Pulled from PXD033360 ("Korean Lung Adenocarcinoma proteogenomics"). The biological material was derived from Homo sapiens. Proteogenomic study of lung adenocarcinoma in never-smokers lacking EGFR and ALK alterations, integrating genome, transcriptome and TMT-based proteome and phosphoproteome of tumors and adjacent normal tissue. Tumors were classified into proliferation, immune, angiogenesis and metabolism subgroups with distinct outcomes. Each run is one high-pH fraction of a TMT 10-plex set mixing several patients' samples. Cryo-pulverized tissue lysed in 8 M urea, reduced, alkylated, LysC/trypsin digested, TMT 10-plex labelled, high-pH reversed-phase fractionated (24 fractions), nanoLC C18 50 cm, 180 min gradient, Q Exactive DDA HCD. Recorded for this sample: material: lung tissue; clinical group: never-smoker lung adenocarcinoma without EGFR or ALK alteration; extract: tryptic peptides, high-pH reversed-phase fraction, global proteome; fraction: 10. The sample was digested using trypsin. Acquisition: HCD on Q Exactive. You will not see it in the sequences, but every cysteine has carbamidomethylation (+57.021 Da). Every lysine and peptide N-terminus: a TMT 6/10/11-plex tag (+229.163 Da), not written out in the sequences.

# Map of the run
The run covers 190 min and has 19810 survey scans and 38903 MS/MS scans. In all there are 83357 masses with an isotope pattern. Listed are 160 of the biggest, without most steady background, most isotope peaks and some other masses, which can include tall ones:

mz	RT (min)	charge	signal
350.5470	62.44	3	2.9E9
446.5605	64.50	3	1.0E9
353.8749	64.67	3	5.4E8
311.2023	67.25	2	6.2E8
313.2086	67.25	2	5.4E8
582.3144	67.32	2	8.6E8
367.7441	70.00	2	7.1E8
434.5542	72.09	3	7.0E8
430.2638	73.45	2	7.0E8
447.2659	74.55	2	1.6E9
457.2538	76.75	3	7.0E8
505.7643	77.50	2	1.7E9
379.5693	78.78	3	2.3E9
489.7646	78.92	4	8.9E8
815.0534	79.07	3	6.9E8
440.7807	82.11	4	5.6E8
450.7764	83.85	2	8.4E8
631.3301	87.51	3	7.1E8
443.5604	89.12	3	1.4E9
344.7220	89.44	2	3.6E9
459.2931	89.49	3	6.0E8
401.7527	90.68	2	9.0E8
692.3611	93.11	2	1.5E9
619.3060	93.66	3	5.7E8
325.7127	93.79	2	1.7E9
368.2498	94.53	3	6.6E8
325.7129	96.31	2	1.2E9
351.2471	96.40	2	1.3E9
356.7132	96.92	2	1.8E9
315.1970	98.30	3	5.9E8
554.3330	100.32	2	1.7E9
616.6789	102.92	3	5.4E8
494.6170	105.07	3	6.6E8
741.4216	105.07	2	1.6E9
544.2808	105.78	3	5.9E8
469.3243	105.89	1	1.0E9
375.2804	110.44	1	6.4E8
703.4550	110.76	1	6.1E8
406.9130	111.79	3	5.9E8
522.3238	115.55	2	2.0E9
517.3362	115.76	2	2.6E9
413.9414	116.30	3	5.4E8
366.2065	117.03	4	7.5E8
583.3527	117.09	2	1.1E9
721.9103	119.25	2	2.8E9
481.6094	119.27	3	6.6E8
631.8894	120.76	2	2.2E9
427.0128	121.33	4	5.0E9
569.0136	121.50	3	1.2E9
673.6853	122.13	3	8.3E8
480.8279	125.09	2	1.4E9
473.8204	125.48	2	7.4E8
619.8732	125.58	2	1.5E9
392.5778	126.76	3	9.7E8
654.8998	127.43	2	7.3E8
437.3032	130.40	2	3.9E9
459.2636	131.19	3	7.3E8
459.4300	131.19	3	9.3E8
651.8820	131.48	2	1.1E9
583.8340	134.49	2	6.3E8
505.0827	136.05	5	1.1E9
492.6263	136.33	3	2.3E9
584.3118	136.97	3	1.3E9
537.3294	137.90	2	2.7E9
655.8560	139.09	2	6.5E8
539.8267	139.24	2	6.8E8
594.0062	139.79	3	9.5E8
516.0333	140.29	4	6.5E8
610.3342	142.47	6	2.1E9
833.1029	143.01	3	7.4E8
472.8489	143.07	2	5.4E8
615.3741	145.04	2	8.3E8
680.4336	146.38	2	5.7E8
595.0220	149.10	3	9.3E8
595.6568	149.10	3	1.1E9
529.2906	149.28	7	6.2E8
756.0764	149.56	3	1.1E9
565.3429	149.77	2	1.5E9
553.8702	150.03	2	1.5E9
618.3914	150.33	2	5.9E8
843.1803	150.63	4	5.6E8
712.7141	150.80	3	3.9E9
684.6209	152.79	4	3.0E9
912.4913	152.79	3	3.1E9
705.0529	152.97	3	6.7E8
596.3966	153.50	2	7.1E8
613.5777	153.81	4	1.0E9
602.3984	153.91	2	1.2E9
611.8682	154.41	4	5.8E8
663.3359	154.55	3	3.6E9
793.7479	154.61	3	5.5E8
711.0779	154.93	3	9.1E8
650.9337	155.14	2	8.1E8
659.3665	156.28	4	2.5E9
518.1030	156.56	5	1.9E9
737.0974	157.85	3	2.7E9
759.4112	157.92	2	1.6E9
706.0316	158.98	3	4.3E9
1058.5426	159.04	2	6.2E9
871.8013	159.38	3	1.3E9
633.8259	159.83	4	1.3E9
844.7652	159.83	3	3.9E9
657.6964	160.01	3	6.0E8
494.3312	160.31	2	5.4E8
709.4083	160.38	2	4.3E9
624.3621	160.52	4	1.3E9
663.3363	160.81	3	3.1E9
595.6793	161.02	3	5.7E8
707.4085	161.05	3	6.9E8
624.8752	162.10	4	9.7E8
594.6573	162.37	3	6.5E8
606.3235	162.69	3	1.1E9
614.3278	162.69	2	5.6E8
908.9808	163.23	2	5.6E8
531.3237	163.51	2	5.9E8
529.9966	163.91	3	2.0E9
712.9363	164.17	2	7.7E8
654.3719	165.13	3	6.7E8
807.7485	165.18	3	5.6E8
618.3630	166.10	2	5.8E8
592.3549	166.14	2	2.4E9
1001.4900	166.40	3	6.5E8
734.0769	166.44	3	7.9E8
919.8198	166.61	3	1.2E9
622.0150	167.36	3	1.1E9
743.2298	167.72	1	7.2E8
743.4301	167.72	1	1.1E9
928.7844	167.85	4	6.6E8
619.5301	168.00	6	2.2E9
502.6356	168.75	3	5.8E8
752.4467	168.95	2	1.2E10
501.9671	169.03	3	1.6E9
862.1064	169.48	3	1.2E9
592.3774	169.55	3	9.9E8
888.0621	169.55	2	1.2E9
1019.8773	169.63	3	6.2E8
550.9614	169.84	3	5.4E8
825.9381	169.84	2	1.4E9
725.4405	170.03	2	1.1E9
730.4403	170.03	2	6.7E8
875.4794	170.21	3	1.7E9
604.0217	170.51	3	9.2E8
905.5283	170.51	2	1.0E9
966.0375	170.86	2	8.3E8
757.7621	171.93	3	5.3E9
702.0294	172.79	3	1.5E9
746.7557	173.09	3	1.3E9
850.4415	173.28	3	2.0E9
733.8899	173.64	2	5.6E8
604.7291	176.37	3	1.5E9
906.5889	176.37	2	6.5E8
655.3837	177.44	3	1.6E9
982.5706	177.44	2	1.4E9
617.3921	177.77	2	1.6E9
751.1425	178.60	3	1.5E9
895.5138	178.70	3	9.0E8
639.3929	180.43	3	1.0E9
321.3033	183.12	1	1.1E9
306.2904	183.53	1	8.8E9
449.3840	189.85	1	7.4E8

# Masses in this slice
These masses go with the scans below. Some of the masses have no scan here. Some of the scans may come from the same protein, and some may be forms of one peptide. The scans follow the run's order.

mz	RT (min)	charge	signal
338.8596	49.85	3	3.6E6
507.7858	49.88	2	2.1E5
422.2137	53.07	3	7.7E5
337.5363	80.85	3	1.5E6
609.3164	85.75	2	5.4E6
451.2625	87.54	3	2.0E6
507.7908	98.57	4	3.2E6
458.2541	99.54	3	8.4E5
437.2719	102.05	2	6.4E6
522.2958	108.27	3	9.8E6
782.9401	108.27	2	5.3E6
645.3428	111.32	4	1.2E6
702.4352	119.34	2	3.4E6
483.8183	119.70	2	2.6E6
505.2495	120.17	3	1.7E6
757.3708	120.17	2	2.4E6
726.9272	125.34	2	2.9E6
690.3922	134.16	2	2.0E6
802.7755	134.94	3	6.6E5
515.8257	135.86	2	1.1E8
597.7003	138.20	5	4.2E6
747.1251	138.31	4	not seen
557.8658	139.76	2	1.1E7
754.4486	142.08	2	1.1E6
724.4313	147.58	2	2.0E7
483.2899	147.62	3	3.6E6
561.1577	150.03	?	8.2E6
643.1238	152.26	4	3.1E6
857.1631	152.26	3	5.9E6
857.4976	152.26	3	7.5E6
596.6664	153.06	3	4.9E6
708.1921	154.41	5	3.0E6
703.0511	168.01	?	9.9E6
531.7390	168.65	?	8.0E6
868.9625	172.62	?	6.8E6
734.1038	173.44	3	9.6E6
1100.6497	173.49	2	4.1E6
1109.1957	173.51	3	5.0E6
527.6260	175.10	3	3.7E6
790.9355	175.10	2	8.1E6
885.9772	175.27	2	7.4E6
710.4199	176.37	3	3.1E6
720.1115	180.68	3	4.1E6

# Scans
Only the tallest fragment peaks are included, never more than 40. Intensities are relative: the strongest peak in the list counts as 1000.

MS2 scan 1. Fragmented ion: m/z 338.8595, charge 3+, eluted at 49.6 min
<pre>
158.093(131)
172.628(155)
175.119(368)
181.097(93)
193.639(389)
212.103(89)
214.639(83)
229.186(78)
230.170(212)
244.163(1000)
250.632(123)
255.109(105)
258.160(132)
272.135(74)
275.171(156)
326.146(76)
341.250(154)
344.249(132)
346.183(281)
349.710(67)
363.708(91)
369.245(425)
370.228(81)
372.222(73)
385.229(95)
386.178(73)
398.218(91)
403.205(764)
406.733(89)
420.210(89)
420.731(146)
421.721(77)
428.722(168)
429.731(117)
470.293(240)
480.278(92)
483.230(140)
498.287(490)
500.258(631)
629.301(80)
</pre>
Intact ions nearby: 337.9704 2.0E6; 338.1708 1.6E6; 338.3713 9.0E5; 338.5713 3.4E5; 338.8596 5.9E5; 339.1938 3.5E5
Assignments: 158.093 [y_1-NH3], 175.119 [y_1], 193.639 [b_1 2+], 212.103 [int PGG], 230.170 [tag ion], 250.632 [y_5 2+], 258.160 [b_2 2+], 272.135 [y_2-NH3], 326.146 [int PGGN], 346.183 [y_3], 363.708 [b_5 2+], 386.178 [y_4-NH3], 403.205 [y_4], 420.731 [b_6 2+], 483.230 [y_5-NH3], 498.287 [b_2-NH3], 500.258 [y_5], 629.301 [y_6]
Best candidate: REPGGNR
Confidence: near certain

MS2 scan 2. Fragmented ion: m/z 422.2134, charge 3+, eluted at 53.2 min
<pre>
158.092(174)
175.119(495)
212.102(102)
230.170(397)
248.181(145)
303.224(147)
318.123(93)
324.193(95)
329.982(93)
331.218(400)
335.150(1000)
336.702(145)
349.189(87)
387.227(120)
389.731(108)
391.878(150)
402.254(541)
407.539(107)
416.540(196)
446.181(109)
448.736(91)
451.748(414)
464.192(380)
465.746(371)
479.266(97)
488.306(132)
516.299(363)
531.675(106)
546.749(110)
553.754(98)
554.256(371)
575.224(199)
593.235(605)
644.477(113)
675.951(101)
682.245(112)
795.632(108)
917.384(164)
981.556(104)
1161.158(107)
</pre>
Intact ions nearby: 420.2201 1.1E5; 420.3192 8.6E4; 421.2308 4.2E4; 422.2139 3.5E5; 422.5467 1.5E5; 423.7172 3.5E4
Assignments: 158.092 [y_1-NH3], 175.119 [y_1], 230.170 [tag ion], 303.224 [a_1], 318.123 [y_2-NH3], 331.218 [b_1], 335.150 [y_2], 336.702 [b_4 2+], 402.254 [b_2], 416.540 [precursor-NH3 3+], 446.181 [y_3-H2O], 464.192 [y_3], 465.746 [b_6 2+], 488.306 [a_3], 516.299 [b_3], 575.224 [y_4-H2O], 593.235 [y_4], 917.384 [y_7-NH3]
Best candidate: TANREECR
Confidence: near certain

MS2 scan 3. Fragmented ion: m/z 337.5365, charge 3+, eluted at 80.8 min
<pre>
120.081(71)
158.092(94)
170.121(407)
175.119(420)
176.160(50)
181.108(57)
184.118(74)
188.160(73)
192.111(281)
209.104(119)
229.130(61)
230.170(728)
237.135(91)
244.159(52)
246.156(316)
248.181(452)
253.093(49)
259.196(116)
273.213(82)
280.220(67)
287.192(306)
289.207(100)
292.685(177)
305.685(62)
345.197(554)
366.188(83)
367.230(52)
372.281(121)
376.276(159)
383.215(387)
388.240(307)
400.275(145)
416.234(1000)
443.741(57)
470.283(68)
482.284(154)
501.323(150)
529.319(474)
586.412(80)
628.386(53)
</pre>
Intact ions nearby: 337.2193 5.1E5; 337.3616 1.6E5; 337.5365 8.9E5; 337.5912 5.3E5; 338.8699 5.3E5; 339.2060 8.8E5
Assignments: 158.092 [y_1-NH3], 175.119 [y_1], 181.108 [int HA-CO], 192.111 [y_3 2+], 209.104 [int HA], 229.130 [y_2-NH3], 230.170 [tag ion], 237.135 [int VH], 246.156 [y_2], 345.197 [b_1], 366.188 [y_3-NH3], 383.215 [y_3], 388.240 [a_2], 416.234 [b_2], 482.284 [y_4], 501.323 [a_3], 529.319 [b_3], 628.386 [b_4]
Best candidate: DALVHAR
Confidence: near certain

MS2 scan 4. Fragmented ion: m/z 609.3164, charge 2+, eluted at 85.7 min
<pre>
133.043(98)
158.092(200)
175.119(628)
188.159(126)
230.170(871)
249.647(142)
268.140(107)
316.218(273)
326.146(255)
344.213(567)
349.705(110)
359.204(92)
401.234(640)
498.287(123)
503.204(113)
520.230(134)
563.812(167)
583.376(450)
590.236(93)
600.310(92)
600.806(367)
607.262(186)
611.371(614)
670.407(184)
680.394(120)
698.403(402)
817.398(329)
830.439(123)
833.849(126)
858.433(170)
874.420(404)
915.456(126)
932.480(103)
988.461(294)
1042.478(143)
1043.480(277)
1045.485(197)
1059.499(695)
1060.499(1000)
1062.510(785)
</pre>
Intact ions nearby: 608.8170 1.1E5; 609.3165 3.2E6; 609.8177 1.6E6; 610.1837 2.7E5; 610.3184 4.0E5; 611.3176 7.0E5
Assignments: 133.043 [immonium C(cam)], 158.092 [y_1-NH3], 175.119 [y_1], 230.170 [tag ion], 316.218 [a_1], 344.213 [b_1], 401.234 [b_2], 498.287 [b_3], 503.204 [y_4-NH3], 520.230 [y_4], 583.376 [a_4], 590.236 [y_5-NH3], 600.310 [precursor-H2O 2+], 600.806 [precursor-NH3 2+], 607.262 [y_5], 611.371 [b_4], 670.407 [a_5], 680.394 [b_5-H2O], 698.403 [b_5], 817.398 [y_7], 830.439 [a_6], 858.433 [b_6], 874.420 [y_8], 915.456 [b_7]
Best candidate: NGPLSCGQR
Confidence: near certain

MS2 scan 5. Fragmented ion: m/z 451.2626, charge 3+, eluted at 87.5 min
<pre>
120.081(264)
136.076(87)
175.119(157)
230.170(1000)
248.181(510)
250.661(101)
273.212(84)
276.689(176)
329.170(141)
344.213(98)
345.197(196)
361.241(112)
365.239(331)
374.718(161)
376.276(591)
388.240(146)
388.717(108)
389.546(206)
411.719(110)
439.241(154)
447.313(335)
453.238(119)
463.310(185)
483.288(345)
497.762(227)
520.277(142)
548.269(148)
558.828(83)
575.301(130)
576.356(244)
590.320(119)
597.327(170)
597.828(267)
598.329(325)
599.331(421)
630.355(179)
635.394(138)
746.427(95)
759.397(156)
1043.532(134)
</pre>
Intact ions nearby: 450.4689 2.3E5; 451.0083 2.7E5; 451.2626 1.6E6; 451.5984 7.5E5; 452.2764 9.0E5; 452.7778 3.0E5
Assignments: 230.170 [tag ion], 273.212 [a_1], 376.276 [y_1], 388.240 [b_2], 388.717 [y_5-H2O 2+], 447.313 [y_2], 576.356 [y_3]
Best candidate: ASVAAM[Oxidation]EAK
Confidence: very likely

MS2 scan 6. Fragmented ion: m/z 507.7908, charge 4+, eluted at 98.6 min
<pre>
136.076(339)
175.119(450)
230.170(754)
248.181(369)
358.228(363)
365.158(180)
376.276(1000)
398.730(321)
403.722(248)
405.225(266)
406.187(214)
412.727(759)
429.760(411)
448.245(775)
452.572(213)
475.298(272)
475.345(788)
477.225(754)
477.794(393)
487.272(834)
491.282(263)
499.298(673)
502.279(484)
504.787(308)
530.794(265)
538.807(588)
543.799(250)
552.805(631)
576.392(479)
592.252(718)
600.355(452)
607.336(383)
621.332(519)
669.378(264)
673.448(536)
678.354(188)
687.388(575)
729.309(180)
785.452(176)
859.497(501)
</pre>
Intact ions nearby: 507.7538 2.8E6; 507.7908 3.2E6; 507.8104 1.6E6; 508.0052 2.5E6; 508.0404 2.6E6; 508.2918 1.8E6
Assignments: 230.170 [tag ion], 376.276 [y_1], 452.572 [b_9 3+], 475.345 [y_2], 491.282 [b_2], 502.279 [b_6 2+], 504.787 [y_7-NH3 2+], 543.799 [b_7-H2O 2+], 552.805 [b_7 2+], 576.392 [y_3], 621.332 [b_8 2+], 673.448 [y_4], 678.354 [b_9 2+]
Best candidate: NFIRNETHNPTVK
Confidence: near certain

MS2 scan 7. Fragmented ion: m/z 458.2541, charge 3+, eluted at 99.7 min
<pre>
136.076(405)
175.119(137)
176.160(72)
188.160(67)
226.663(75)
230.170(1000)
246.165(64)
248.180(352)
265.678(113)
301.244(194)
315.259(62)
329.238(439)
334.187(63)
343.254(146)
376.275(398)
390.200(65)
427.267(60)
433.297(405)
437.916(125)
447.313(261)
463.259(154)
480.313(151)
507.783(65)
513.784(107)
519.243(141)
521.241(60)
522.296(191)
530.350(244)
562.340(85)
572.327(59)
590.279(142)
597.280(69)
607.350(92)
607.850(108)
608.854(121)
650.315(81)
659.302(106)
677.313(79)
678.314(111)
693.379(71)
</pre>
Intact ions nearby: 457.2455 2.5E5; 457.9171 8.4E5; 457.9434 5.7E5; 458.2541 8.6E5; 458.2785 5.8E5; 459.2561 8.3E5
Assignments: 175.119 [y_1], 230.170 [tag ion], 315.259 [a_1], 343.254 [b_1], 480.313 [b_2], 650.315 [y_6]
Best candidate: LHLEDSATTR as its M+1 isotope
Confidence: toss-up
Competing matches: LHCNGEGK - long shot
The fragments do not clearly separate these candidates.

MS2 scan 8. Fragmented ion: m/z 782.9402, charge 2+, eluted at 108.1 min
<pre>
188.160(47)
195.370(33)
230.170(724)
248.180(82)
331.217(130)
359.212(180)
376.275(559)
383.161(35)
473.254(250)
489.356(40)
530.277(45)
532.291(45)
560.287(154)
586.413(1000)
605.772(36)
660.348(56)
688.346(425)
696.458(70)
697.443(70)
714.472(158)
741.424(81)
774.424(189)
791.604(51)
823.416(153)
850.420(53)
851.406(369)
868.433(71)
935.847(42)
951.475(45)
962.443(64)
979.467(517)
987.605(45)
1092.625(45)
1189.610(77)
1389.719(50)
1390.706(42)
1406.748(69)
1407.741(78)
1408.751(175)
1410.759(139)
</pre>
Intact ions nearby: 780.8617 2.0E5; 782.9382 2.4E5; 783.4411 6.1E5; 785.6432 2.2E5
Assignments: 230.170 [tag ion], 331.217 [a_1], 359.212 [b_1], 376.275 [y_1], 473.254 [b_2], 489.356 [y_2], 532.291 [a_3], 560.287 [b_3], 586.413 [y_3], 660.348 [a_4], 688.346 [b_4], 696.458 [y_4-H2O], 697.443 [y_4-NH3], 714.472 [y_4], 774.424 [precursor-NH3 2+], 823.416 [a_5], 851.406 [b_5], 951.475 [a_6], 962.443 [b_6-NH3], 979.467 [b_6], 1092.625 [y_7], 1189.610 [b_8]
Best candidate: ENSQYQPIK
Confidence: near certain

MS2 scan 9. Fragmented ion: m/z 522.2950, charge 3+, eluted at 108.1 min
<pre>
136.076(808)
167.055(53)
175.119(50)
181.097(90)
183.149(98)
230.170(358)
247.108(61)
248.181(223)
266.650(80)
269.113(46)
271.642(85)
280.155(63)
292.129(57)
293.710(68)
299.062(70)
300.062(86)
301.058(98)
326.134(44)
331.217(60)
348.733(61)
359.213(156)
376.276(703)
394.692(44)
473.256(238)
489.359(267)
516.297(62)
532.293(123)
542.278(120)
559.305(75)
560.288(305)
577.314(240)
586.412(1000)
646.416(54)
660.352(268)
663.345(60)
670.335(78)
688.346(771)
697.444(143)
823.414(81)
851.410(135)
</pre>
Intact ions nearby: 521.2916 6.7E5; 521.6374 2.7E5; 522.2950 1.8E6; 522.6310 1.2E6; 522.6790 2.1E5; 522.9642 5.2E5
Same neutral mass as scan 8, in a different charge state and at about the same time. Recurring here: that scan's b_1, b_2, b_3, b_4, b_5, y_1, y_2 and y_3.
Assignments: 136.076 [immonium Y], 230.170 [tag ion], 292.129 [int QY], 293.710 [y_3 2+], 331.217 [a_1], 359.213 [b_1], 376.276 [y_1], 473.256 [b_2], 489.359 [y_2], 516.297 [precursor-H2O 3+], 532.293 [a_3], 542.278 [b_3-H2O], 560.288 [b_3], 586.412 [y_3], 660.352 [a_4], 670.335 [b_4-H2O], 688.346 [b_4], 697.444 [y_4-NH3], 823.414 [a_5], 851.410 [b_5]
Best candidate: ENSQYQPIK
Confidence: near certain

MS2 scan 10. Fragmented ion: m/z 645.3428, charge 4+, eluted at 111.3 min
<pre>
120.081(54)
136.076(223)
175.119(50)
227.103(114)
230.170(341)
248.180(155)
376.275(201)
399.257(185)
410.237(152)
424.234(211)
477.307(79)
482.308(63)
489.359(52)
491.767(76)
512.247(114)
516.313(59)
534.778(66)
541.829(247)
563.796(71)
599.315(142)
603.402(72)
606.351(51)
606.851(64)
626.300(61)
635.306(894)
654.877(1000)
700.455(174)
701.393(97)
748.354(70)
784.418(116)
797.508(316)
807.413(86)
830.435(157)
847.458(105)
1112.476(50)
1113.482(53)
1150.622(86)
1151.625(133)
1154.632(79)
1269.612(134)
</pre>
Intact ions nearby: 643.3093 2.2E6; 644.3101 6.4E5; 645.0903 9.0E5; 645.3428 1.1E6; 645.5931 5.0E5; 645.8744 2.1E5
Assignments: 120.081 [immonium F], 136.076 [immonium Y], 227.103 [int PE], 230.170 [tag ion], 376.275 [y_1], 399.257 [y_5 2+], 424.234 [b_5 2+], 477.307 [y_6 2+], 489.359 [y_2], 512.247 [int PEER], 516.313 [b_2-NH3], 541.829 [y_7 2+], 603.402 [y_3], 606.351 [y_8 2+], 606.851 [y_8 2+ 13C], 626.300 [b_9-H2O 2+], 635.306 [b_9 2+], 654.877 [y_9 2+], 700.455 [y_4], 701.393 [b_4-NH3], 748.354 [b_11 2+], 784.418 [y_12 2+], 797.508 [y_5], 830.435 [b_5-NH3], 847.458 [b_5], 1269.612 [b_9]
Best candidate: RFQGEYGSDPEERPPNLK as its M+1 isotope
Confidence: near certain

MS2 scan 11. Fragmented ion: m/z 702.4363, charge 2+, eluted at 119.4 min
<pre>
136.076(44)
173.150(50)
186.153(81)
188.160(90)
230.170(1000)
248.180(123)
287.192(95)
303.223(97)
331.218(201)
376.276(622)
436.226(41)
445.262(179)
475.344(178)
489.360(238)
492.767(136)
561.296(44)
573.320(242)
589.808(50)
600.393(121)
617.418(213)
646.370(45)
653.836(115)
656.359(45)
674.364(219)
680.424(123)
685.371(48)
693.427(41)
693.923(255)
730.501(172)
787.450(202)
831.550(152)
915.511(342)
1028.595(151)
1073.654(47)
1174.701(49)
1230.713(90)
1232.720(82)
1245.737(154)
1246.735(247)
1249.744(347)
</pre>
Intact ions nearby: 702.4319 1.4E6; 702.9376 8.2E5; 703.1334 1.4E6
Assignments: 230.170 [tag ion], 303.223 [a_1], 331.218 [b_1], 376.276 [y_1], 445.262 [b_2], 489.360 [y_2], 573.320 [b_3], 600.393 [y_3-NH3], 617.418 [y_3], 646.370 [a_4], 656.359 [b_4-H2O], 674.364 [b_4], 693.427 [precursor-H2O 2+], 693.923 [precursor-NH3 2+], 730.501 [y_4], 787.450 [b_5], 831.550 [y_5], 915.511 [b_6], 1028.595 [b_7], 1073.654 [y_7]
Best candidate: TNQTLQLK
Confidence: near certain

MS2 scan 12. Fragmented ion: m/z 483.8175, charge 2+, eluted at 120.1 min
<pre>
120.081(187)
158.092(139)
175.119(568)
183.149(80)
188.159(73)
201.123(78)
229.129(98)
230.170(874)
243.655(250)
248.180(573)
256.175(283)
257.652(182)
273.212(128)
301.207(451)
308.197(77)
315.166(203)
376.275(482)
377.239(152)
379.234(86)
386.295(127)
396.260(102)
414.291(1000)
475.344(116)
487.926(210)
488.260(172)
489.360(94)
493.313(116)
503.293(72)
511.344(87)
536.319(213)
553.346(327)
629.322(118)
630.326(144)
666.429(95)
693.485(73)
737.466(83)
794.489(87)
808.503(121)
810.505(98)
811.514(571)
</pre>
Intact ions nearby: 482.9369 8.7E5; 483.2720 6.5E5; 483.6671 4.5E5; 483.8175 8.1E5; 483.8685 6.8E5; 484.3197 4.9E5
Assignments: 158.092 [y_1-NH3], 175.119 [y_1], 229.129 [y_2-NH3], 230.170 [tag ion], 273.212 [a_1], 301.207 [b_1], 308.197 [int LPP], 379.234 [int PPIA], 386.295 [a_2], 414.291 [b_2], 511.344 [b_3], 536.319 [y_5-NH3], 553.346 [y_5], 666.429 [y_6]
Best candidate: ALPPIAR
Confidence: near certain

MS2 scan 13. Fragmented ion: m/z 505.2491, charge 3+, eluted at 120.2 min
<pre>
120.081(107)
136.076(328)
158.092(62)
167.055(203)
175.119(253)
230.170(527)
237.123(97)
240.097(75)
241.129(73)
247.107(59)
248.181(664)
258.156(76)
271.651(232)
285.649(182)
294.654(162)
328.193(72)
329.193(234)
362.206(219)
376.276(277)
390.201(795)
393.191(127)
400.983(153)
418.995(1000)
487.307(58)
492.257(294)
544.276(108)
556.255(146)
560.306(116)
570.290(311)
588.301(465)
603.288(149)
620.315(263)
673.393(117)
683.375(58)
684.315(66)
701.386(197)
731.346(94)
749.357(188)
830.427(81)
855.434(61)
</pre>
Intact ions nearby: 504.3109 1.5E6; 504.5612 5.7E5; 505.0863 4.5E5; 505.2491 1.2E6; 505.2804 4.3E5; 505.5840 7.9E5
Assignments: 136.076 [immonium Y], 158.092 [y_1-NH3], 175.119 [y_1], 230.170 [tag ion], 258.156 [y_2-CH4SO], 329.193 [y_3-CH4SO], 362.206 [a_1], 390.201 [b_1], 393.191 [y_3], 492.257 [y_4-CH4SO], 556.255 [y_4], 560.306 [a_3], 570.290 [b_3-H2O], 588.301 [b_3], 620.315 [y_5-CH4SO], 673.393 [a_4], 683.375 [b_4-H2O], 684.315 [y_5], 701.386 [b_4], 749.357 [y_6-CH4SO], 830.427 [b_5]
Best candidate: CPTLEQYAM[Oxidation]R
Confidence: near certain

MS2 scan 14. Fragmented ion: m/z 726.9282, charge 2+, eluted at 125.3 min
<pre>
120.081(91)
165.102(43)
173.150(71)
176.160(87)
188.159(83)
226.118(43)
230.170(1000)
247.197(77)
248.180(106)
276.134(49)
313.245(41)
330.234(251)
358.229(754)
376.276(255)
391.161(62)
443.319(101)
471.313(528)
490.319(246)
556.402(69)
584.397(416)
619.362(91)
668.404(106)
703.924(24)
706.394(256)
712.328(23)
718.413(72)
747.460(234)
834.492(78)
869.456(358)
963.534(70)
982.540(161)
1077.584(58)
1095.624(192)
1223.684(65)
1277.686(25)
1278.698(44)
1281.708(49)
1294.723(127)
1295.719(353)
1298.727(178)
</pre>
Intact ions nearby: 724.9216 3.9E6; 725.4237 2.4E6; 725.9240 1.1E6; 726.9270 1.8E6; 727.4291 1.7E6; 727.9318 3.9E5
Assignments: 230.170 [tag ion], 330.234 [a_1], 358.229 [b_1], 376.276 [y_1], 443.319 [a_2], 471.313 [b_2], 490.319 [y_2], 556.402 [a_3], 584.397 [b_3], 619.362 [y_3], 706.394 [y_4], 718.413 [precursor-NH3 2+], 747.460 [b_4], 834.492 [b_5], 869.456 [y_5], 963.534 [b_6], 982.540 [y_6], 1077.584 [b_7], 1095.624 [y_7]
Best candidate: QLLYSENK
Confidence: near certain

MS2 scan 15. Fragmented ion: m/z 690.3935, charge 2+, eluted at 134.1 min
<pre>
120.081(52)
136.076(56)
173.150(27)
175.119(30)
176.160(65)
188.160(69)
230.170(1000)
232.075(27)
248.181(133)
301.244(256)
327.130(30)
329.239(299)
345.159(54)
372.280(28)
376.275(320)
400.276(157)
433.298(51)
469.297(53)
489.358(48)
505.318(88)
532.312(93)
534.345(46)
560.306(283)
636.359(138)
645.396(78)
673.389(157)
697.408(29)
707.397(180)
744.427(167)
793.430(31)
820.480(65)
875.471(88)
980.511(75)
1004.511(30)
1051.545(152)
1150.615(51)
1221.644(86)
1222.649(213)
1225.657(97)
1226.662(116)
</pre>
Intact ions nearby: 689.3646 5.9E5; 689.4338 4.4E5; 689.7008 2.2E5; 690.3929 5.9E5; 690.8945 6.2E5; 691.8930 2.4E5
Assignments: 230.170 [tag ion], 232.075 [int AC], 301.244 [a_1], 329.239 [b_1], 345.159 [int ACI], 372.280 [a_2], 376.275 [y_1], 400.276 [b_2], 505.318 [y_2], 532.312 [a_3], 560.306 [b_3], 636.359 [y_3], 645.396 [a_4], 673.389 [b_4], 707.397 [y_4], 744.427 [b_5], 820.480 [y_5], 875.471 [b_6], 980.511 [y_6], 1004.511 [b_7], 1051.545 [y_7]
Best candidate: VACIAMEK
Confidence: near certain

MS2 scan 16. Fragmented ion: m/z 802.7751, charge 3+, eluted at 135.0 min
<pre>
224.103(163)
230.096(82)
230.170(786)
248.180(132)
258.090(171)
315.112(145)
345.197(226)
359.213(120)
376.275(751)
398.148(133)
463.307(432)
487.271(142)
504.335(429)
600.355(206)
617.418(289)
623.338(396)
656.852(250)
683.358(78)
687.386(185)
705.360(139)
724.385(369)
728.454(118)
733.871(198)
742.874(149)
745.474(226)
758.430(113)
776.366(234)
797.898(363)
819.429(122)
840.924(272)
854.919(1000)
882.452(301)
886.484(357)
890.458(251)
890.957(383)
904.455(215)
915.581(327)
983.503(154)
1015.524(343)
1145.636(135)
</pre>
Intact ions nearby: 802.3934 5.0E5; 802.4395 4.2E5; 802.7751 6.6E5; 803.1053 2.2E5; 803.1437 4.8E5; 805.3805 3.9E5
Assignments: 230.170 [tag ion], 359.213 [b_1], 376.275 [y_1], 487.271 [b_2], 504.335 [y_2], 600.355 [b_3], 617.418 [y_3], 687.386 [b_4], 728.454 [y_4-NH3], 745.474 [y_4], 758.430 [b_5], 886.484 [b_6], 915.581 [y_6], 1015.524 [b_7]
Best candidate: EQLSAQELM[Oxidation]ESGLQIQK
Confidence: very likely

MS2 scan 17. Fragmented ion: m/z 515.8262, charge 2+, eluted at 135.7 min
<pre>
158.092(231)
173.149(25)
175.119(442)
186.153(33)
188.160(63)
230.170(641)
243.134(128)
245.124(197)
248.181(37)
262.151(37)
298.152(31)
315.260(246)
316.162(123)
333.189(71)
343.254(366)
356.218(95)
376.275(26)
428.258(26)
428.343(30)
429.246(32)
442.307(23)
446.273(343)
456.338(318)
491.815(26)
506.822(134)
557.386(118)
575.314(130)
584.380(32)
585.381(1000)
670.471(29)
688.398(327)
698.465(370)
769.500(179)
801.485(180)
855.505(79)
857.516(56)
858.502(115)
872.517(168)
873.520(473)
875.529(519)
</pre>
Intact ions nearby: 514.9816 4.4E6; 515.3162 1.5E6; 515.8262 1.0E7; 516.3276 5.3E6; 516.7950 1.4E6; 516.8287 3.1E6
Assignments: 158.092 [y_1-NH3], 175.119 [y_1], 230.170 [tag ion], 243.134 [int LE], 245.124 [y_2-NH3], 262.151 [y_2], 315.260 [a_1], 316.162 [y_3-NH3], 333.189 [y_3], 343.254 [b_1], 356.218 [int LEL], 428.258 [y_4-H2O], 428.343 [a_2], 429.246 [y_4-NH3], 446.273 [y_4], 456.338 [b_2], 506.822 [precursor-H2O 2+], 557.386 [a_3], 575.314 [y_5], 585.381 [b_3], 670.471 [a_4], 688.398 [y_6], 698.465 [b_4], 769.500 [b_5]
Best candidate: LLELASR
Confidence: toss-up
Competing matches: LIEIASR - long shot
I/L variants: identical fragment masses.

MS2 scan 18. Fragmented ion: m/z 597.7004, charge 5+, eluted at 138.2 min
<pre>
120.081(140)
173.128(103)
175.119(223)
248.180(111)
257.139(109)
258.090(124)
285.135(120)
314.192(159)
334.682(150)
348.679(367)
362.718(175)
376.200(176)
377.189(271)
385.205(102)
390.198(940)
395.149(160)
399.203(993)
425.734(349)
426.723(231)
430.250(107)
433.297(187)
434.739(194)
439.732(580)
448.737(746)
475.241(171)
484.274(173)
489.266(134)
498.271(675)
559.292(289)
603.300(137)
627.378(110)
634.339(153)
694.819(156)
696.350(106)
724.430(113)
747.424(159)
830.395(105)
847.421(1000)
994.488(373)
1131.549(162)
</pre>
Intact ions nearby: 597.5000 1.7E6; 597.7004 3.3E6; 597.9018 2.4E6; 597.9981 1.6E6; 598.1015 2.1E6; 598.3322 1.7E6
Assignments: 120.081 [immonium F], 175.119 [y_1], 257.139 [int HF-CO], 258.090 [int PC], 285.135 [int HF], 348.679 [b_4 2+], 390.198 [b_5-H2O 2+], 395.149 [int PCH], 399.203 [b_5 2+], 430.250 [b_2], 439.732 [b_6-H2O 2+], 448.737 [b_6 2+], 475.241 [y_3], 489.266 [b_7-H2O 2+], 498.271 [b_7 2+], 559.292 [b_3], 603.300 [y_4], 694.819 [y_10 2+], 696.350 [b_4], 830.395 [y_6-NH3], 847.421 [y_6], 994.488 [y_7], 1131.549 [y_8]
Best candidate: AEEHTVVLTVTGEPCHFPFQYHR as its M+1 isotope
Confidence: near certain

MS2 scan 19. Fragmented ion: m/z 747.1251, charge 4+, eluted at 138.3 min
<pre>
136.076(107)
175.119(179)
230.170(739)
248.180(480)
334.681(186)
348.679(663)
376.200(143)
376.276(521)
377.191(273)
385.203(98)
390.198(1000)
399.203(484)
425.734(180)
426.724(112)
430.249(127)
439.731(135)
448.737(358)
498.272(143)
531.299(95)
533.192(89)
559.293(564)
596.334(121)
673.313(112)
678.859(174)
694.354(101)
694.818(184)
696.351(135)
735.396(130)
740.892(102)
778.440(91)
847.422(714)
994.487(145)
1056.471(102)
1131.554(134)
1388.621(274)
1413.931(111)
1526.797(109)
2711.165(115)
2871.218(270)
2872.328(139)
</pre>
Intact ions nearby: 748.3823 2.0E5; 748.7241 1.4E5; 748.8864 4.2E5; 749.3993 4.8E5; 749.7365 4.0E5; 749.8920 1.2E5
Assignments: 136.076 [immonium Y], 175.119 [y_1], 230.170 [tag ion], 348.679 [b_4 2+], 390.198 [b_5-H2O 2+], 399.203 [b_5 2+], 430.249 [b_2], 439.731 [b_6-H2O 2+], 448.737 [b_6 2+], 498.272 [b_7 2+], 531.299 [a_3], 559.293 [b_3], 596.334 [b_9-H2O 2+], 673.313 [int PFQYH], 694.818 [y_10 2+], 696.351 [b_4], 847.422 [y_6], 994.487 [y_7], 1131.554 [y_8], 1388.621 [y_10]
Best candidate: AEEHTVVLTVTGEPCHFPFQYHR as its M+2 isotope
Confidence: near certain

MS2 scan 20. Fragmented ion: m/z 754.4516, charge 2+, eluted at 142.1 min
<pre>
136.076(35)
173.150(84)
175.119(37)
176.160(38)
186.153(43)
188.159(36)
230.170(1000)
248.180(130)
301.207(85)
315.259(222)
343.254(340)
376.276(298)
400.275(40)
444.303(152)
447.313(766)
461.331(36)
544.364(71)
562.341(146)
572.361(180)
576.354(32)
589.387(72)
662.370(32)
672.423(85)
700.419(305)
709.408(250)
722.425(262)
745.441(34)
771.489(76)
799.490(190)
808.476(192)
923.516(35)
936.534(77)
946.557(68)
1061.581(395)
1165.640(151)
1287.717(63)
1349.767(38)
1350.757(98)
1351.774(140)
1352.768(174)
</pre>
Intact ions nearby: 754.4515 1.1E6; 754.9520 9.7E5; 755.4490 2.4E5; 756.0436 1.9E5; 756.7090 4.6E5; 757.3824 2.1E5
Assignments: 230.170 [tag ion], 315.259 [a_1], 343.254 [b_1], 376.276 [y_1], 444.303 [b_2], 447.313 [y_2], 544.364 [a_3], 562.341 [y_3], 572.361 [b_3], 672.423 [a_4], 700.419 [b_4], 709.408 [y_4], 745.441 [precursor-H2O 2+], 771.489 [a_5], 799.490 [b_5], 808.476 [y_5], 936.534 [y_6], 946.557 [b_6], 1061.581 [b_7], 1165.640 [y_8]
Best candidate: LTQQVFDAK
Confidence: very likely

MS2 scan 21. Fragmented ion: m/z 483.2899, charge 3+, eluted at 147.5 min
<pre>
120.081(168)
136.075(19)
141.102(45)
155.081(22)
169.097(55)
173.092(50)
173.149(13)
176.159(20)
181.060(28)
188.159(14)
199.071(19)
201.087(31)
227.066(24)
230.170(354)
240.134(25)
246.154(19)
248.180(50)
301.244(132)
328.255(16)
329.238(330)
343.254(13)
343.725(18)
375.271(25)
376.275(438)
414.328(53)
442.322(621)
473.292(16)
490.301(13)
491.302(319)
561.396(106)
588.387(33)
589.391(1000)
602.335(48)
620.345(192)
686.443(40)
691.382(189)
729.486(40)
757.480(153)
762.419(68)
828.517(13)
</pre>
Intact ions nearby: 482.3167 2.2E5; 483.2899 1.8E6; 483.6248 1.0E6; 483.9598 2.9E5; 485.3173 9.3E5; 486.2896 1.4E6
Assignments: 120.081 [immonium F], 141.102 [int PA-CO], 169.097 [int PA], 173.092 [int AE-CO], 201.087 [int AE], 230.170 [tag ion], 240.134 [int PAA], 246.154 [y_2 2+], 301.244 [a_1], 329.238 [b_1], 376.275 [y_1], 414.328 [a_2], 442.322 [b_2], 473.292 [y_2-H2O], 491.302 [y_2], 561.396 [a_3], 589.391 [b_3], 602.335 [y_3-H2O], 620.345 [y_3], 686.443 [b_4], 691.382 [y_4], 729.486 [a_5], 757.480 [b_5], 762.419 [y_5], 828.517 [b_6]
Best candidate: VIFPAAEDK
Confidence: near certain

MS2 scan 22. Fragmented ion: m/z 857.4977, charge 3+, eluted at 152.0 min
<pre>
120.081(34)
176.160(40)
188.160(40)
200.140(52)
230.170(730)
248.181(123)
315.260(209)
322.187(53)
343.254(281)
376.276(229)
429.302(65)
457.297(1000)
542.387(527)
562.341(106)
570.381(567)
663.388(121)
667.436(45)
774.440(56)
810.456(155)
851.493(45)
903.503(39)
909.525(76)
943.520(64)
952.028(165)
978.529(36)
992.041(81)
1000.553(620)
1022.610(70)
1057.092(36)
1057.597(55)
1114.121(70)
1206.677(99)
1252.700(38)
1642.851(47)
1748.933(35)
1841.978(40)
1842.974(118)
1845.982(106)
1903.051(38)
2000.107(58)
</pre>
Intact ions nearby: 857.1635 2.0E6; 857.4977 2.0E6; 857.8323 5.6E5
Assignments: 120.081 [immonium F], 230.170 [tag ion], 315.260 [a_1], 343.254 [b_1], 376.276 [y_1], 429.302 [a_2], 457.297 [b_2], 542.387 [a_3], 562.341 [y_3], 570.381 [b_3], 663.388 [y_4], 667.436 [b_4], 774.440 [b_12 2+], 810.456 [y_5], 851.493 [precursor-NH3 3+], 903.503 [y_14 2+], 909.525 [y_6], 943.520 [y_15-NH3 2+], 952.028 [y_15 2+], 992.041 [y_16-NH3 2+], 1000.553 [y_16 2+], 1022.610 [y_7], 1057.092 [y_17 2+], 1057.597 [y_17 2+ 13C], 1114.121 [y_18 2+], 1252.700 [y_9], 1903.051 [y_15], 2000.107 [y_16]
Best candidate: INIPPPSVNRTEIVFTGEK as its M+1 isotope
Confidence: near certain

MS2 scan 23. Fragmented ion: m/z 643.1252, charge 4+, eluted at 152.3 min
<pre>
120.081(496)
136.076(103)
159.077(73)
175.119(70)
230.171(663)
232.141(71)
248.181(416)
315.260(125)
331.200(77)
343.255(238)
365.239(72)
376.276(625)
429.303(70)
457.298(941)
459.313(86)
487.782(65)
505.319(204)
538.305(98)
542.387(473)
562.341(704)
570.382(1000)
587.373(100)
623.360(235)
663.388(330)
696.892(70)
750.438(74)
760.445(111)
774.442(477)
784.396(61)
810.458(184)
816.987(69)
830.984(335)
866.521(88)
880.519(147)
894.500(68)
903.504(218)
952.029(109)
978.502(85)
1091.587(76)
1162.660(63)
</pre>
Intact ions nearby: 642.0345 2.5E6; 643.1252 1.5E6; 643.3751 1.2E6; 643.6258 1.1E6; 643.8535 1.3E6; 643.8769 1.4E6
Assignments: 120.081 [immonium F], 159.077 [int TG], 230.171 [tag ion], 315.260 [a_1], 343.255 [b_1], 376.276 [y_1], 429.303 [a_2], 457.298 [b_2], 505.319 [y_2], 542.387 [a_3], 562.341 [y_3], 570.382 [b_3], 663.388 [y_4], 774.442 [b_12 2+], 810.458 [y_5], 830.984 [b_13 2+], 880.519 [b_14 2+], 894.500 [y_14-H2O 2+], 903.504 [y_14 2+], 952.029 [y_15 2+]
Best candidate: INIPPPSVNRTEIVFTGEK
Confidence: near certain

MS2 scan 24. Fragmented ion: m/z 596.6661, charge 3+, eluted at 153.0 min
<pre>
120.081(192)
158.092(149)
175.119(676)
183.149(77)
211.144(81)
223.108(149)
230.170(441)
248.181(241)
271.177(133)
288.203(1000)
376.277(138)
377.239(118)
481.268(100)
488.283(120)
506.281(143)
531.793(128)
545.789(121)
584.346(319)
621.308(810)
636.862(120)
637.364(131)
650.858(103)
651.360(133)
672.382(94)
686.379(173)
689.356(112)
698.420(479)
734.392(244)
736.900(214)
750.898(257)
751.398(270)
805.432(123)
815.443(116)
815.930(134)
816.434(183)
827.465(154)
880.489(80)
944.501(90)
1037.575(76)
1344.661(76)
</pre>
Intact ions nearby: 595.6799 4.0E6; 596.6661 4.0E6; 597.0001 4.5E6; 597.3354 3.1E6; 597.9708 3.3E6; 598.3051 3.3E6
Assignments: 120.081 [immonium F], 158.092 [y_1-NH3], 175.119 [y_1], 183.149 [int PL-CO], 211.144 [int PL], 230.170 [tag ion], 271.177 [y_2-NH3], 288.203 [y_2], 377.239 [b_1], 481.268 [b_6 2+], 488.283 [y_4], 506.281 [b_2], 545.789 [b_7 2+], 584.346 [y_10 2+], 621.308 [b_3], 650.858 [b_9 2+], 651.360 [b_9 2+ 13C], 686.379 [b_10 2+], 698.420 [y_6], 734.392 [b_4], 750.898 [b_11 2+], 751.398 [b_11 2+ 13C], 805.432 [b_5], 827.465 [y_7], 944.501 [b_6-NH3], 1037.575 [y_9-NH3]
Best candidate: FEDLAREPLAEIR
Confidence: near certain

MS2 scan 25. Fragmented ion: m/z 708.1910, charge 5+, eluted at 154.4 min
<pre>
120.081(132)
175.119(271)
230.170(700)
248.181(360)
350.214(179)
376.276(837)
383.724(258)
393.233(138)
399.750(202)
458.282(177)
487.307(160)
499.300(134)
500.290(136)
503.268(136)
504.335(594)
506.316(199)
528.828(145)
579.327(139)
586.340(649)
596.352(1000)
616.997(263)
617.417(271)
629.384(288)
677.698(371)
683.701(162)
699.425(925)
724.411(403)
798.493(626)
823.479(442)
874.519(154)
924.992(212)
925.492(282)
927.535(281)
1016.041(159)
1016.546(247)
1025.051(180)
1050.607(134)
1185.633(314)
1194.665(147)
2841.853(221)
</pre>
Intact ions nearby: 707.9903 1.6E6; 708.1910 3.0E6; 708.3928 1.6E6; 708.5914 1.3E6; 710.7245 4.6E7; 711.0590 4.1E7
Assignments: 230.170 [tag ion], 376.276 [y_1], 383.724 [b_5 2+], 504.335 [y_2], 616.997 [b_15 3+], 617.417 [y_3], 629.384 [b_4], 683.701 [b_17 3+], 874.519 [y_5], 924.992 [b_15 2+], 925.492 [b_15 2+ 13C], 1016.041 [b_17-H2O 2+], 1016.546 [b_17-NH3 2+], 1025.051 [b_17 2+]
Best candidate: QGTLHVGDEIREINGISVANQTVEQLQK as its M+2 isotope
Confidence: likely
Competing matches: QGTLHVGDEIREINGISVAN[Deamidated]QTVEQLQK as its M+1 isotope - long shot
A deamidated peptide is hard to tell from a heavier isotope of the unmodified one.

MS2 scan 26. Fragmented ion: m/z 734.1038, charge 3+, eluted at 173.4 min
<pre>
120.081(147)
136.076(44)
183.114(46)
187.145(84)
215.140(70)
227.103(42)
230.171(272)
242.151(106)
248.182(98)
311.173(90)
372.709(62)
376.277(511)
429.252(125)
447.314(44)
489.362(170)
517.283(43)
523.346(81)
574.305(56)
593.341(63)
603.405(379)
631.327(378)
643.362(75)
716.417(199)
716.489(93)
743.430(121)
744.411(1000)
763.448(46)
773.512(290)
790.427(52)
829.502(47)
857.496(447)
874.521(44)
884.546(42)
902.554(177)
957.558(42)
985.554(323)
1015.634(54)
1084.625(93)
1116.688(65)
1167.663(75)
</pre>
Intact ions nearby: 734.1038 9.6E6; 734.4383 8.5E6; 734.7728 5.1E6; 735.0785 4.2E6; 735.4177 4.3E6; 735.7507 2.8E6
Assignments: 187.145 [int TL-CO], 215.140 [int TL], 230.171 [tag ion], 242.151 [int LQ], 376.277 [y_1], 489.362 [y_2], 517.283 [b_3], 574.305 [b_4], 603.405 [y_3], 631.327 [b_5], 716.417 [a_6], 716.489 [y_4], 744.411 [b_6], 773.512 [y_5], 829.502 [a_7], 857.496 [b_7], 884.546 [y_6-H2O], 902.554 [y_6], 957.558 [a_8], 985.554 [b_8], 1015.634 [y_7], 1084.625 [b_9], 1116.688 [y_8], 1167.663 [b_10-H2O]
Best candidate: TGEGGLLQVTLEGINLK
Confidence: near certain

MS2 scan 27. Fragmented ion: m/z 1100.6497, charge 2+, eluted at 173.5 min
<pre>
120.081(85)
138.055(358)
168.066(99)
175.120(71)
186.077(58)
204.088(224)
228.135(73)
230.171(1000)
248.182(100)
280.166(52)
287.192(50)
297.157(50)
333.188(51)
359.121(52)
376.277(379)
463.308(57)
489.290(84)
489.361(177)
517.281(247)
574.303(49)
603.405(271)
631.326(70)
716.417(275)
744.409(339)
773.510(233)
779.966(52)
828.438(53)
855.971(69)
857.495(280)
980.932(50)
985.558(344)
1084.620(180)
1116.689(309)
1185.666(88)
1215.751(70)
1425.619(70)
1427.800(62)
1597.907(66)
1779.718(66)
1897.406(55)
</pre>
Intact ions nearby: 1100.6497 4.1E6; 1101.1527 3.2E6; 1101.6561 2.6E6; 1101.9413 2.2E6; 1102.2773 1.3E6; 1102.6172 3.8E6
The same neutral mass as scan 26, in a different charge state and at about the same time. Recurring here: that scan's b_7, b_8, b_9, y_1, y_2, y_3, y_5 and y_8.
Assignments: 228.135 [int QV], 230.171 [tag ion], 376.277 [y_1], 489.290 [a_3], 489.361 [y_2], 517.281 [b_3], 574.303 [b_4], 603.405 [y_3], 631.326 [b_5], 716.417 [a_6], 744.409 [b_6], 773.510 [y_5], 857.495 [b_7], 985.558 [b_8], 1084.620 [b_9], 1116.689 [y_8], 1185.666 [b_10], 1215.751 [y_9], 1427.800 [b_12], 1597.907 [b_14]
Best candidate: TGEGGLLQVTLEGINLK
Confidence: near certain

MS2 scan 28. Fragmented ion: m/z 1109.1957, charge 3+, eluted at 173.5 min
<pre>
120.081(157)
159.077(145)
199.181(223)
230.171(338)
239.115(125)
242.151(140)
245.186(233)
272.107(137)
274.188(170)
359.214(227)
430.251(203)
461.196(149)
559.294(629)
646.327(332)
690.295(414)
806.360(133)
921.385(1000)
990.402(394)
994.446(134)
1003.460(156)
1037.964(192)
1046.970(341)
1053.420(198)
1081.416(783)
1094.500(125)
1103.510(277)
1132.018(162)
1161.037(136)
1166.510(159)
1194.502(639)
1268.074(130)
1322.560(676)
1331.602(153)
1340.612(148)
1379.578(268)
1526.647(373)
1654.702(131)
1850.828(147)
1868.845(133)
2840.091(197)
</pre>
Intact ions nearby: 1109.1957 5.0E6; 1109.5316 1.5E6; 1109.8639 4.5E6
Assignments: 120.081 [immonium F], 159.077 [int GT], 230.171 [tag ion], 239.115 [int TH], 242.151 [int LQ], 245.186 [y_2], 359.214 [b_1], 430.251 [b_2], 559.294 [b_3], 646.327 [b_4], 806.360 [b_5], 921.385 [b_6], 994.446 [b_15-H2O 2+], 1003.460 [b_15 2+], 1037.964 [b_16-H2O 2+], 1046.970 [b_16 2+], 1053.420 [a_7], 1081.416 [b_7], 1094.500 [b_17-H2O 2+], 1103.510 [b_17 2+], 1132.018 [b_18 2+], 1166.510 [a_8], 1194.502 [b_8], 1268.074 [b_22 2+], 1322.560 [b_9], 1331.602 [b_24-NH3 2+], 1379.578 [b_10], 1526.647 [b_11], 1654.702 [b_12], 1850.828 [b_14-H2O], 1868.845 [b_14]
Best candidate: EAESCDCLQGFQLTHSLGGGTGSGMGTLLI
Confidence: likely
Competing matches: EAESCDCLQGFQLTHSLGGGTGSGMGTLLL - long shot
I/L variants: identical fragment masses.

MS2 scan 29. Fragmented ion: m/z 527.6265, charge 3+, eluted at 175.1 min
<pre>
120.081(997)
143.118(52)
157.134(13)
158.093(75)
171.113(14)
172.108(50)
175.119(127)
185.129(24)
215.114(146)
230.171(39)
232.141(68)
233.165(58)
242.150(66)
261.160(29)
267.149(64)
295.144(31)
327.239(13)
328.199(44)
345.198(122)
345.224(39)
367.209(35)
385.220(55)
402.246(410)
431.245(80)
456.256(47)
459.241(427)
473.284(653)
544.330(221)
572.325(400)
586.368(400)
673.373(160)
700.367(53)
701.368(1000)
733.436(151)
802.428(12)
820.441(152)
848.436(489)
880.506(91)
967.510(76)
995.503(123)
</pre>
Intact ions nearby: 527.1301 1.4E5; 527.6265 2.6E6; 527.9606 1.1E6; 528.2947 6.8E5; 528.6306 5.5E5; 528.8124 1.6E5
Assignments: 120.081 [immonium F], 143.118 [int GI-CO], 157.134 [int LA-CO], 158.093 [y_1-NH3], 171.113 [int GI], 175.119 [y_1], 185.129 [int LA], 215.114 [y_2-NH3], 230.171 [tag ion], 232.141 [y_2], 233.165 [int FL-CO], 242.150 [int LAG], 261.160 [int FL], 267.149 [int FF-CO], 295.144 [int FF], 328.199 [y_3-NH3], 345.198 [b_1], 345.224 [y_3], 385.220 [y_4-NH3], 402.246 [y_4], 431.245 [a_2], 456.256 [y_5-NH3], 459.241 [b_2], 473.284 [y_5], 544.330 [a_3], 572.325 [b_3], 586.368 [y_6], 673.373 [a_4], 701.368 [b_4], 733.436 [y_7], 820.441 [a_5], 848.436 [b_5], 880.506 [y_8], 967.510 [a_6], 995.503 [b_6]
Best candidate: DNLEFFLAGIGR
Confidence: near certain

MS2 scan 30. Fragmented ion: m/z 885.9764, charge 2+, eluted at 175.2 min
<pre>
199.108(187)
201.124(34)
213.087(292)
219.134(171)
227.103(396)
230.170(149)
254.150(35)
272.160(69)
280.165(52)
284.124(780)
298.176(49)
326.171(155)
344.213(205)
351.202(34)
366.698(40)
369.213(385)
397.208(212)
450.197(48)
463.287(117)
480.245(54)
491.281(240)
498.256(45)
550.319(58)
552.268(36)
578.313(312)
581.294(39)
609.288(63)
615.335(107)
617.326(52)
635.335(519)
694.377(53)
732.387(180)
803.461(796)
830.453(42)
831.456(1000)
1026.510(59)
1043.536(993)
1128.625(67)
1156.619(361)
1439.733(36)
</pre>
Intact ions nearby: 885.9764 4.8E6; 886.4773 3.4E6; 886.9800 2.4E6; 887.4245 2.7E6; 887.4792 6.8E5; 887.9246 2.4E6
Assignments: 199.108 [int PE-CO], 201.124 [y_2-H2O], 213.087 [int PD], 219.134 [y_2], 227.103 [int PE], 230.170 [tag ion], 254.150 [int GPV], 272.160 [int GIT], 284.124 [int PEG], 326.171 [int PDL], 344.213 [b_1], 351.202 [int GPVP], 397.208 [int LPEG], 463.287 [a_2], 491.281 [b_2], 498.256 [int PEGIT], 550.319 [a_3], 552.268 [int PDLPE], 578.313 [b_3], 609.288 [int PDLPEG], 615.335 [y_6], 617.326 [b_4-H2O], 635.335 [b_4], 732.387 [b_5], 803.461 [a_6], 831.456 [b_6], 1026.510 [b_8-NH3], 1043.536 [b_8], 1128.625 [a_9], 1156.619 [b_9], 1439.733 [b_12]
Best candidate: NFSGPVPDLPEGITV
Confidence: near certain

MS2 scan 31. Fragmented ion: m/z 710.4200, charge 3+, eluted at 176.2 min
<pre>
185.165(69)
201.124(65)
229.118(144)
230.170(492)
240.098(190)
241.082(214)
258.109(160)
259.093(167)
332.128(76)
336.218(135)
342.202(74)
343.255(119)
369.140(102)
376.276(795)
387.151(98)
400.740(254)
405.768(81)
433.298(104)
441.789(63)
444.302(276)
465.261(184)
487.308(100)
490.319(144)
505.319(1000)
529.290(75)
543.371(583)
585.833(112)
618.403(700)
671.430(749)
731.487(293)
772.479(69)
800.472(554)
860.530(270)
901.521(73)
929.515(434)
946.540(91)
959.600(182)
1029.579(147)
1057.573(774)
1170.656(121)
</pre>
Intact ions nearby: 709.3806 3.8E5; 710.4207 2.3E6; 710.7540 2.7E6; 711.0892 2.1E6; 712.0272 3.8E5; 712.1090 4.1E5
Assignments: 201.124 [int TV], 229.118 [int VE], 230.170 [tag ion], 240.098 [int QE-H2O], 241.082 [int EE-H2O], 258.109 [int QE], 259.093 [int EE], 342.202 [int IVE], 343.255 [b_1], 369.140 [int QEE-H2O], 376.276 [y_1], 387.151 [int QEE], 444.302 [b_2], 487.308 [y_2-H2O], 505.319 [y_2], 543.371 [b_3], 618.403 [y_3], 671.430 [b_4], 731.487 [y_4], 772.479 [a_5], 800.472 [b_5], 860.530 [y_5], 901.521 [a_6], 929.515 [b_6], 959.600 [y_6], 1029.579 [a_7], 1057.573 [b_7], 1170.656 [b_8]
Best candidate: LTVQEEQIVELIEK
Confidence: near certain

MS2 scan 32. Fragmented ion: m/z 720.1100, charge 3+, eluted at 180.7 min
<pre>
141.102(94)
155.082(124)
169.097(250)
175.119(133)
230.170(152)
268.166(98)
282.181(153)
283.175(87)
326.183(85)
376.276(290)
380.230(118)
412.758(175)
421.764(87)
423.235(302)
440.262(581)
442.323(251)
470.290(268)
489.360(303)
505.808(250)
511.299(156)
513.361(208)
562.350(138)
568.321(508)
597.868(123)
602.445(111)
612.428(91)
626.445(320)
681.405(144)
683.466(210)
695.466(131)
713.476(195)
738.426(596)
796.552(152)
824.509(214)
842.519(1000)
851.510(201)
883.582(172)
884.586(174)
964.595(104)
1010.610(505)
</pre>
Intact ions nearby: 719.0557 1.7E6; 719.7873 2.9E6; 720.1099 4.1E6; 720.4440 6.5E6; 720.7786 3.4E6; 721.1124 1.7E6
Assignments: 141.102 [int PA-CO], 169.097 [int PA], 175.119 [y_1], 230.170 [tag ion], 282.181 [int PAL], 326.183 [y_3-NH3], 423.235 [y_4-NH3], 440.262 [y_4], 442.323 [b_2], 511.299 [y_5], 513.361 [b_3], 568.321 [y_6], 626.445 [b_4], 681.405 [y_7], 695.466 [b_5-H2O], 713.476 [b_5], 738.426 [y_8], 824.509 [b_6-H2O], 842.519 [b_6], 851.510 [y_9], 964.595 [y_10], 1010.610 [b_8]
Best candidate: LVALSEPALALLGLGAPPAR
Confidence: near certain

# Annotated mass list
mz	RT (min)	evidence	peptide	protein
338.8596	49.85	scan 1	REPGGNR	FASN
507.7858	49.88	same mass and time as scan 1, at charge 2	REPGGNR	FASN
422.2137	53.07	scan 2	TANREECR	LARP7
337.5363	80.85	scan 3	DALVHAR	MED14
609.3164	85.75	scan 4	NGPLSCGQR	F12
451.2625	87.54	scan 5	ASVAAM[Oxidation]EAK	TP53BP1
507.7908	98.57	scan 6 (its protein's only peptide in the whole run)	NFIRNETHNPTVK	MET (rests on one peptide)
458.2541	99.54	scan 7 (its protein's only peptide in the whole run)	LHLEDSATTR as its M+1 isotope (only a guess)	CELSR1, if the peptide is right (rests on one peptide)
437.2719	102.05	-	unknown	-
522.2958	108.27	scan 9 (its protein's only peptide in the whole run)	ENSQYQPIK	C5 (rests on one peptide)
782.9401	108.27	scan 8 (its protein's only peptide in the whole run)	ENSQYQPIK	C5 (rests on one peptide)
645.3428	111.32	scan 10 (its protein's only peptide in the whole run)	RFQGEYGSDPEERPPNLK as its M+1 isotope	UTP25 (rests on one peptide)
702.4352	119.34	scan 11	TNQTLQLK	MED14
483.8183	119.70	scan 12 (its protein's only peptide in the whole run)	ALPPIAR	SPON2 (rests on one peptide)
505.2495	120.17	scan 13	CPTLEQYAM[Oxidation]R	CCT5
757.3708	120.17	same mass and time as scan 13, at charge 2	CPTLEQYAM[Oxidation]R	CCT5
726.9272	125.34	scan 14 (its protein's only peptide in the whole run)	QLLYSENK	FRK (rests on one peptide)
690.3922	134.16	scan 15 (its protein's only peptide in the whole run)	VACIAMEK	CASK (rests on one peptide)
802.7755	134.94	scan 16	EQLSAQELM[Oxidation]ESGLQIQK	TP53BP1
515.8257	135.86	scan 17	LLELASR (I or L uncertain)	HDLBP (or a close relative)
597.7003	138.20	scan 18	AEEHTVVLTVTGEPCHFPFQYHR as its M+1 isotope	F12
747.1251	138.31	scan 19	AEEHTVVLTVTGEPCHFPFQYHR as its M+2 isotope	F12
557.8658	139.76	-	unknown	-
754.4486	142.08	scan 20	LTQQVFDAK	TUBB
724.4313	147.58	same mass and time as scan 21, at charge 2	VIFPAAEDK	HDLBP
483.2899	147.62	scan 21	VIFPAAEDK	HDLBP
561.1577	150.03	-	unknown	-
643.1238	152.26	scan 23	INIPPPSVNRTEIVFTGEK	HDLBP
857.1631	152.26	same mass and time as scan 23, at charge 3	INIPPPSVNRTEIVFTGEK	HDLBP
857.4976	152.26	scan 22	INIPPPSVNRTEIVFTGEK as its M+1 isotope	HDLBP
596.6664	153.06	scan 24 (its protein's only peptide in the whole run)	FEDLAREPLAEIR	CHST6 (or a close relative) (rests on one peptide)
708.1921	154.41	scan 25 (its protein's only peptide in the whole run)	QGTLHVGDEIREINGISVANQTVEQLQK as its M+2 isotope (uncertain)	CASK (rests on one peptide)
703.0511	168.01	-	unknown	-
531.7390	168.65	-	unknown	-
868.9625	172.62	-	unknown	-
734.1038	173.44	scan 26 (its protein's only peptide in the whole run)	TGEGGLLQVTLEGINLK	MADD (rests on one peptide)
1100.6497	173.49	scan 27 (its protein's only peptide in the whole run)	TGEGGLLQVTLEGINLK	MADD (rests on one peptide)
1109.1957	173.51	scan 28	EAESCDCLQGFQLTHSLGGGTGSGMGTLLI (I or L uncertain)	TUBB (or a close relative)
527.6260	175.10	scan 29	DNLEFFLAGIGR	FASN
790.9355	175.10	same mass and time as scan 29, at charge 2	DNLEFFLAGIGR	FASN
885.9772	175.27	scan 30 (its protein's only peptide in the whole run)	NFSGPVPDLPEGITV	UBA5 (rests on one peptide)
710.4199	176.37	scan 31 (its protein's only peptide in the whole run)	LTVQEEQIVELIEK	KIF11 (rests on one peptide)
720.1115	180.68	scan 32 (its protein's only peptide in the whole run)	LVALSEPALALLGLGAPPAR	SELENOO (rests on one peptide)

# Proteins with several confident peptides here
- Scans 1 and 29: 2 peptides of Fatty acid synthase (FASN, P49327). These scans cover residues 791-802 and 1462-1468 of its 2511 residues.
- Scans 3 and 11: 2 peptides of Mediator of RNA polymerase II transcription subunit 14 (MED14, O60244). These scans cover residues 142-148 and 1257-1264 of its 1454 residues.
- Scans 4, 18 and 19: 2 peptides of Coagulation factor XII (F12, P00748). These scans cover residues 33-55 and 354-362 of its 615 residues.
- Scans 5 and 16: 2 peptides of TP53-binding protein 1 (TP53BP1, Q12888). These scans cover residues 268-293 of its 1972 residues.
- Scans 15 and 25: 2 peptides of Peripheral plasma membrane protein CASK (CASK, O14936). These scans cover residues 527-554 and 682-689 of its 926 residues.
- Scans 17, 21, 22 and 23: 3 peptides of Vigilin (HDLBP, Q00341). These scans cover residues 256-274, 497-503 and 761-769 of its 1268 residues. 1 of the peptides could also come from a close relative.
- Scans 20 and 28: 2 peptides of Tubulin beta chain (TUBB, P07437). These scans cover residues 123-152 and 289-297 of its 444 residues. 1 of the peptides could also come from a close relative.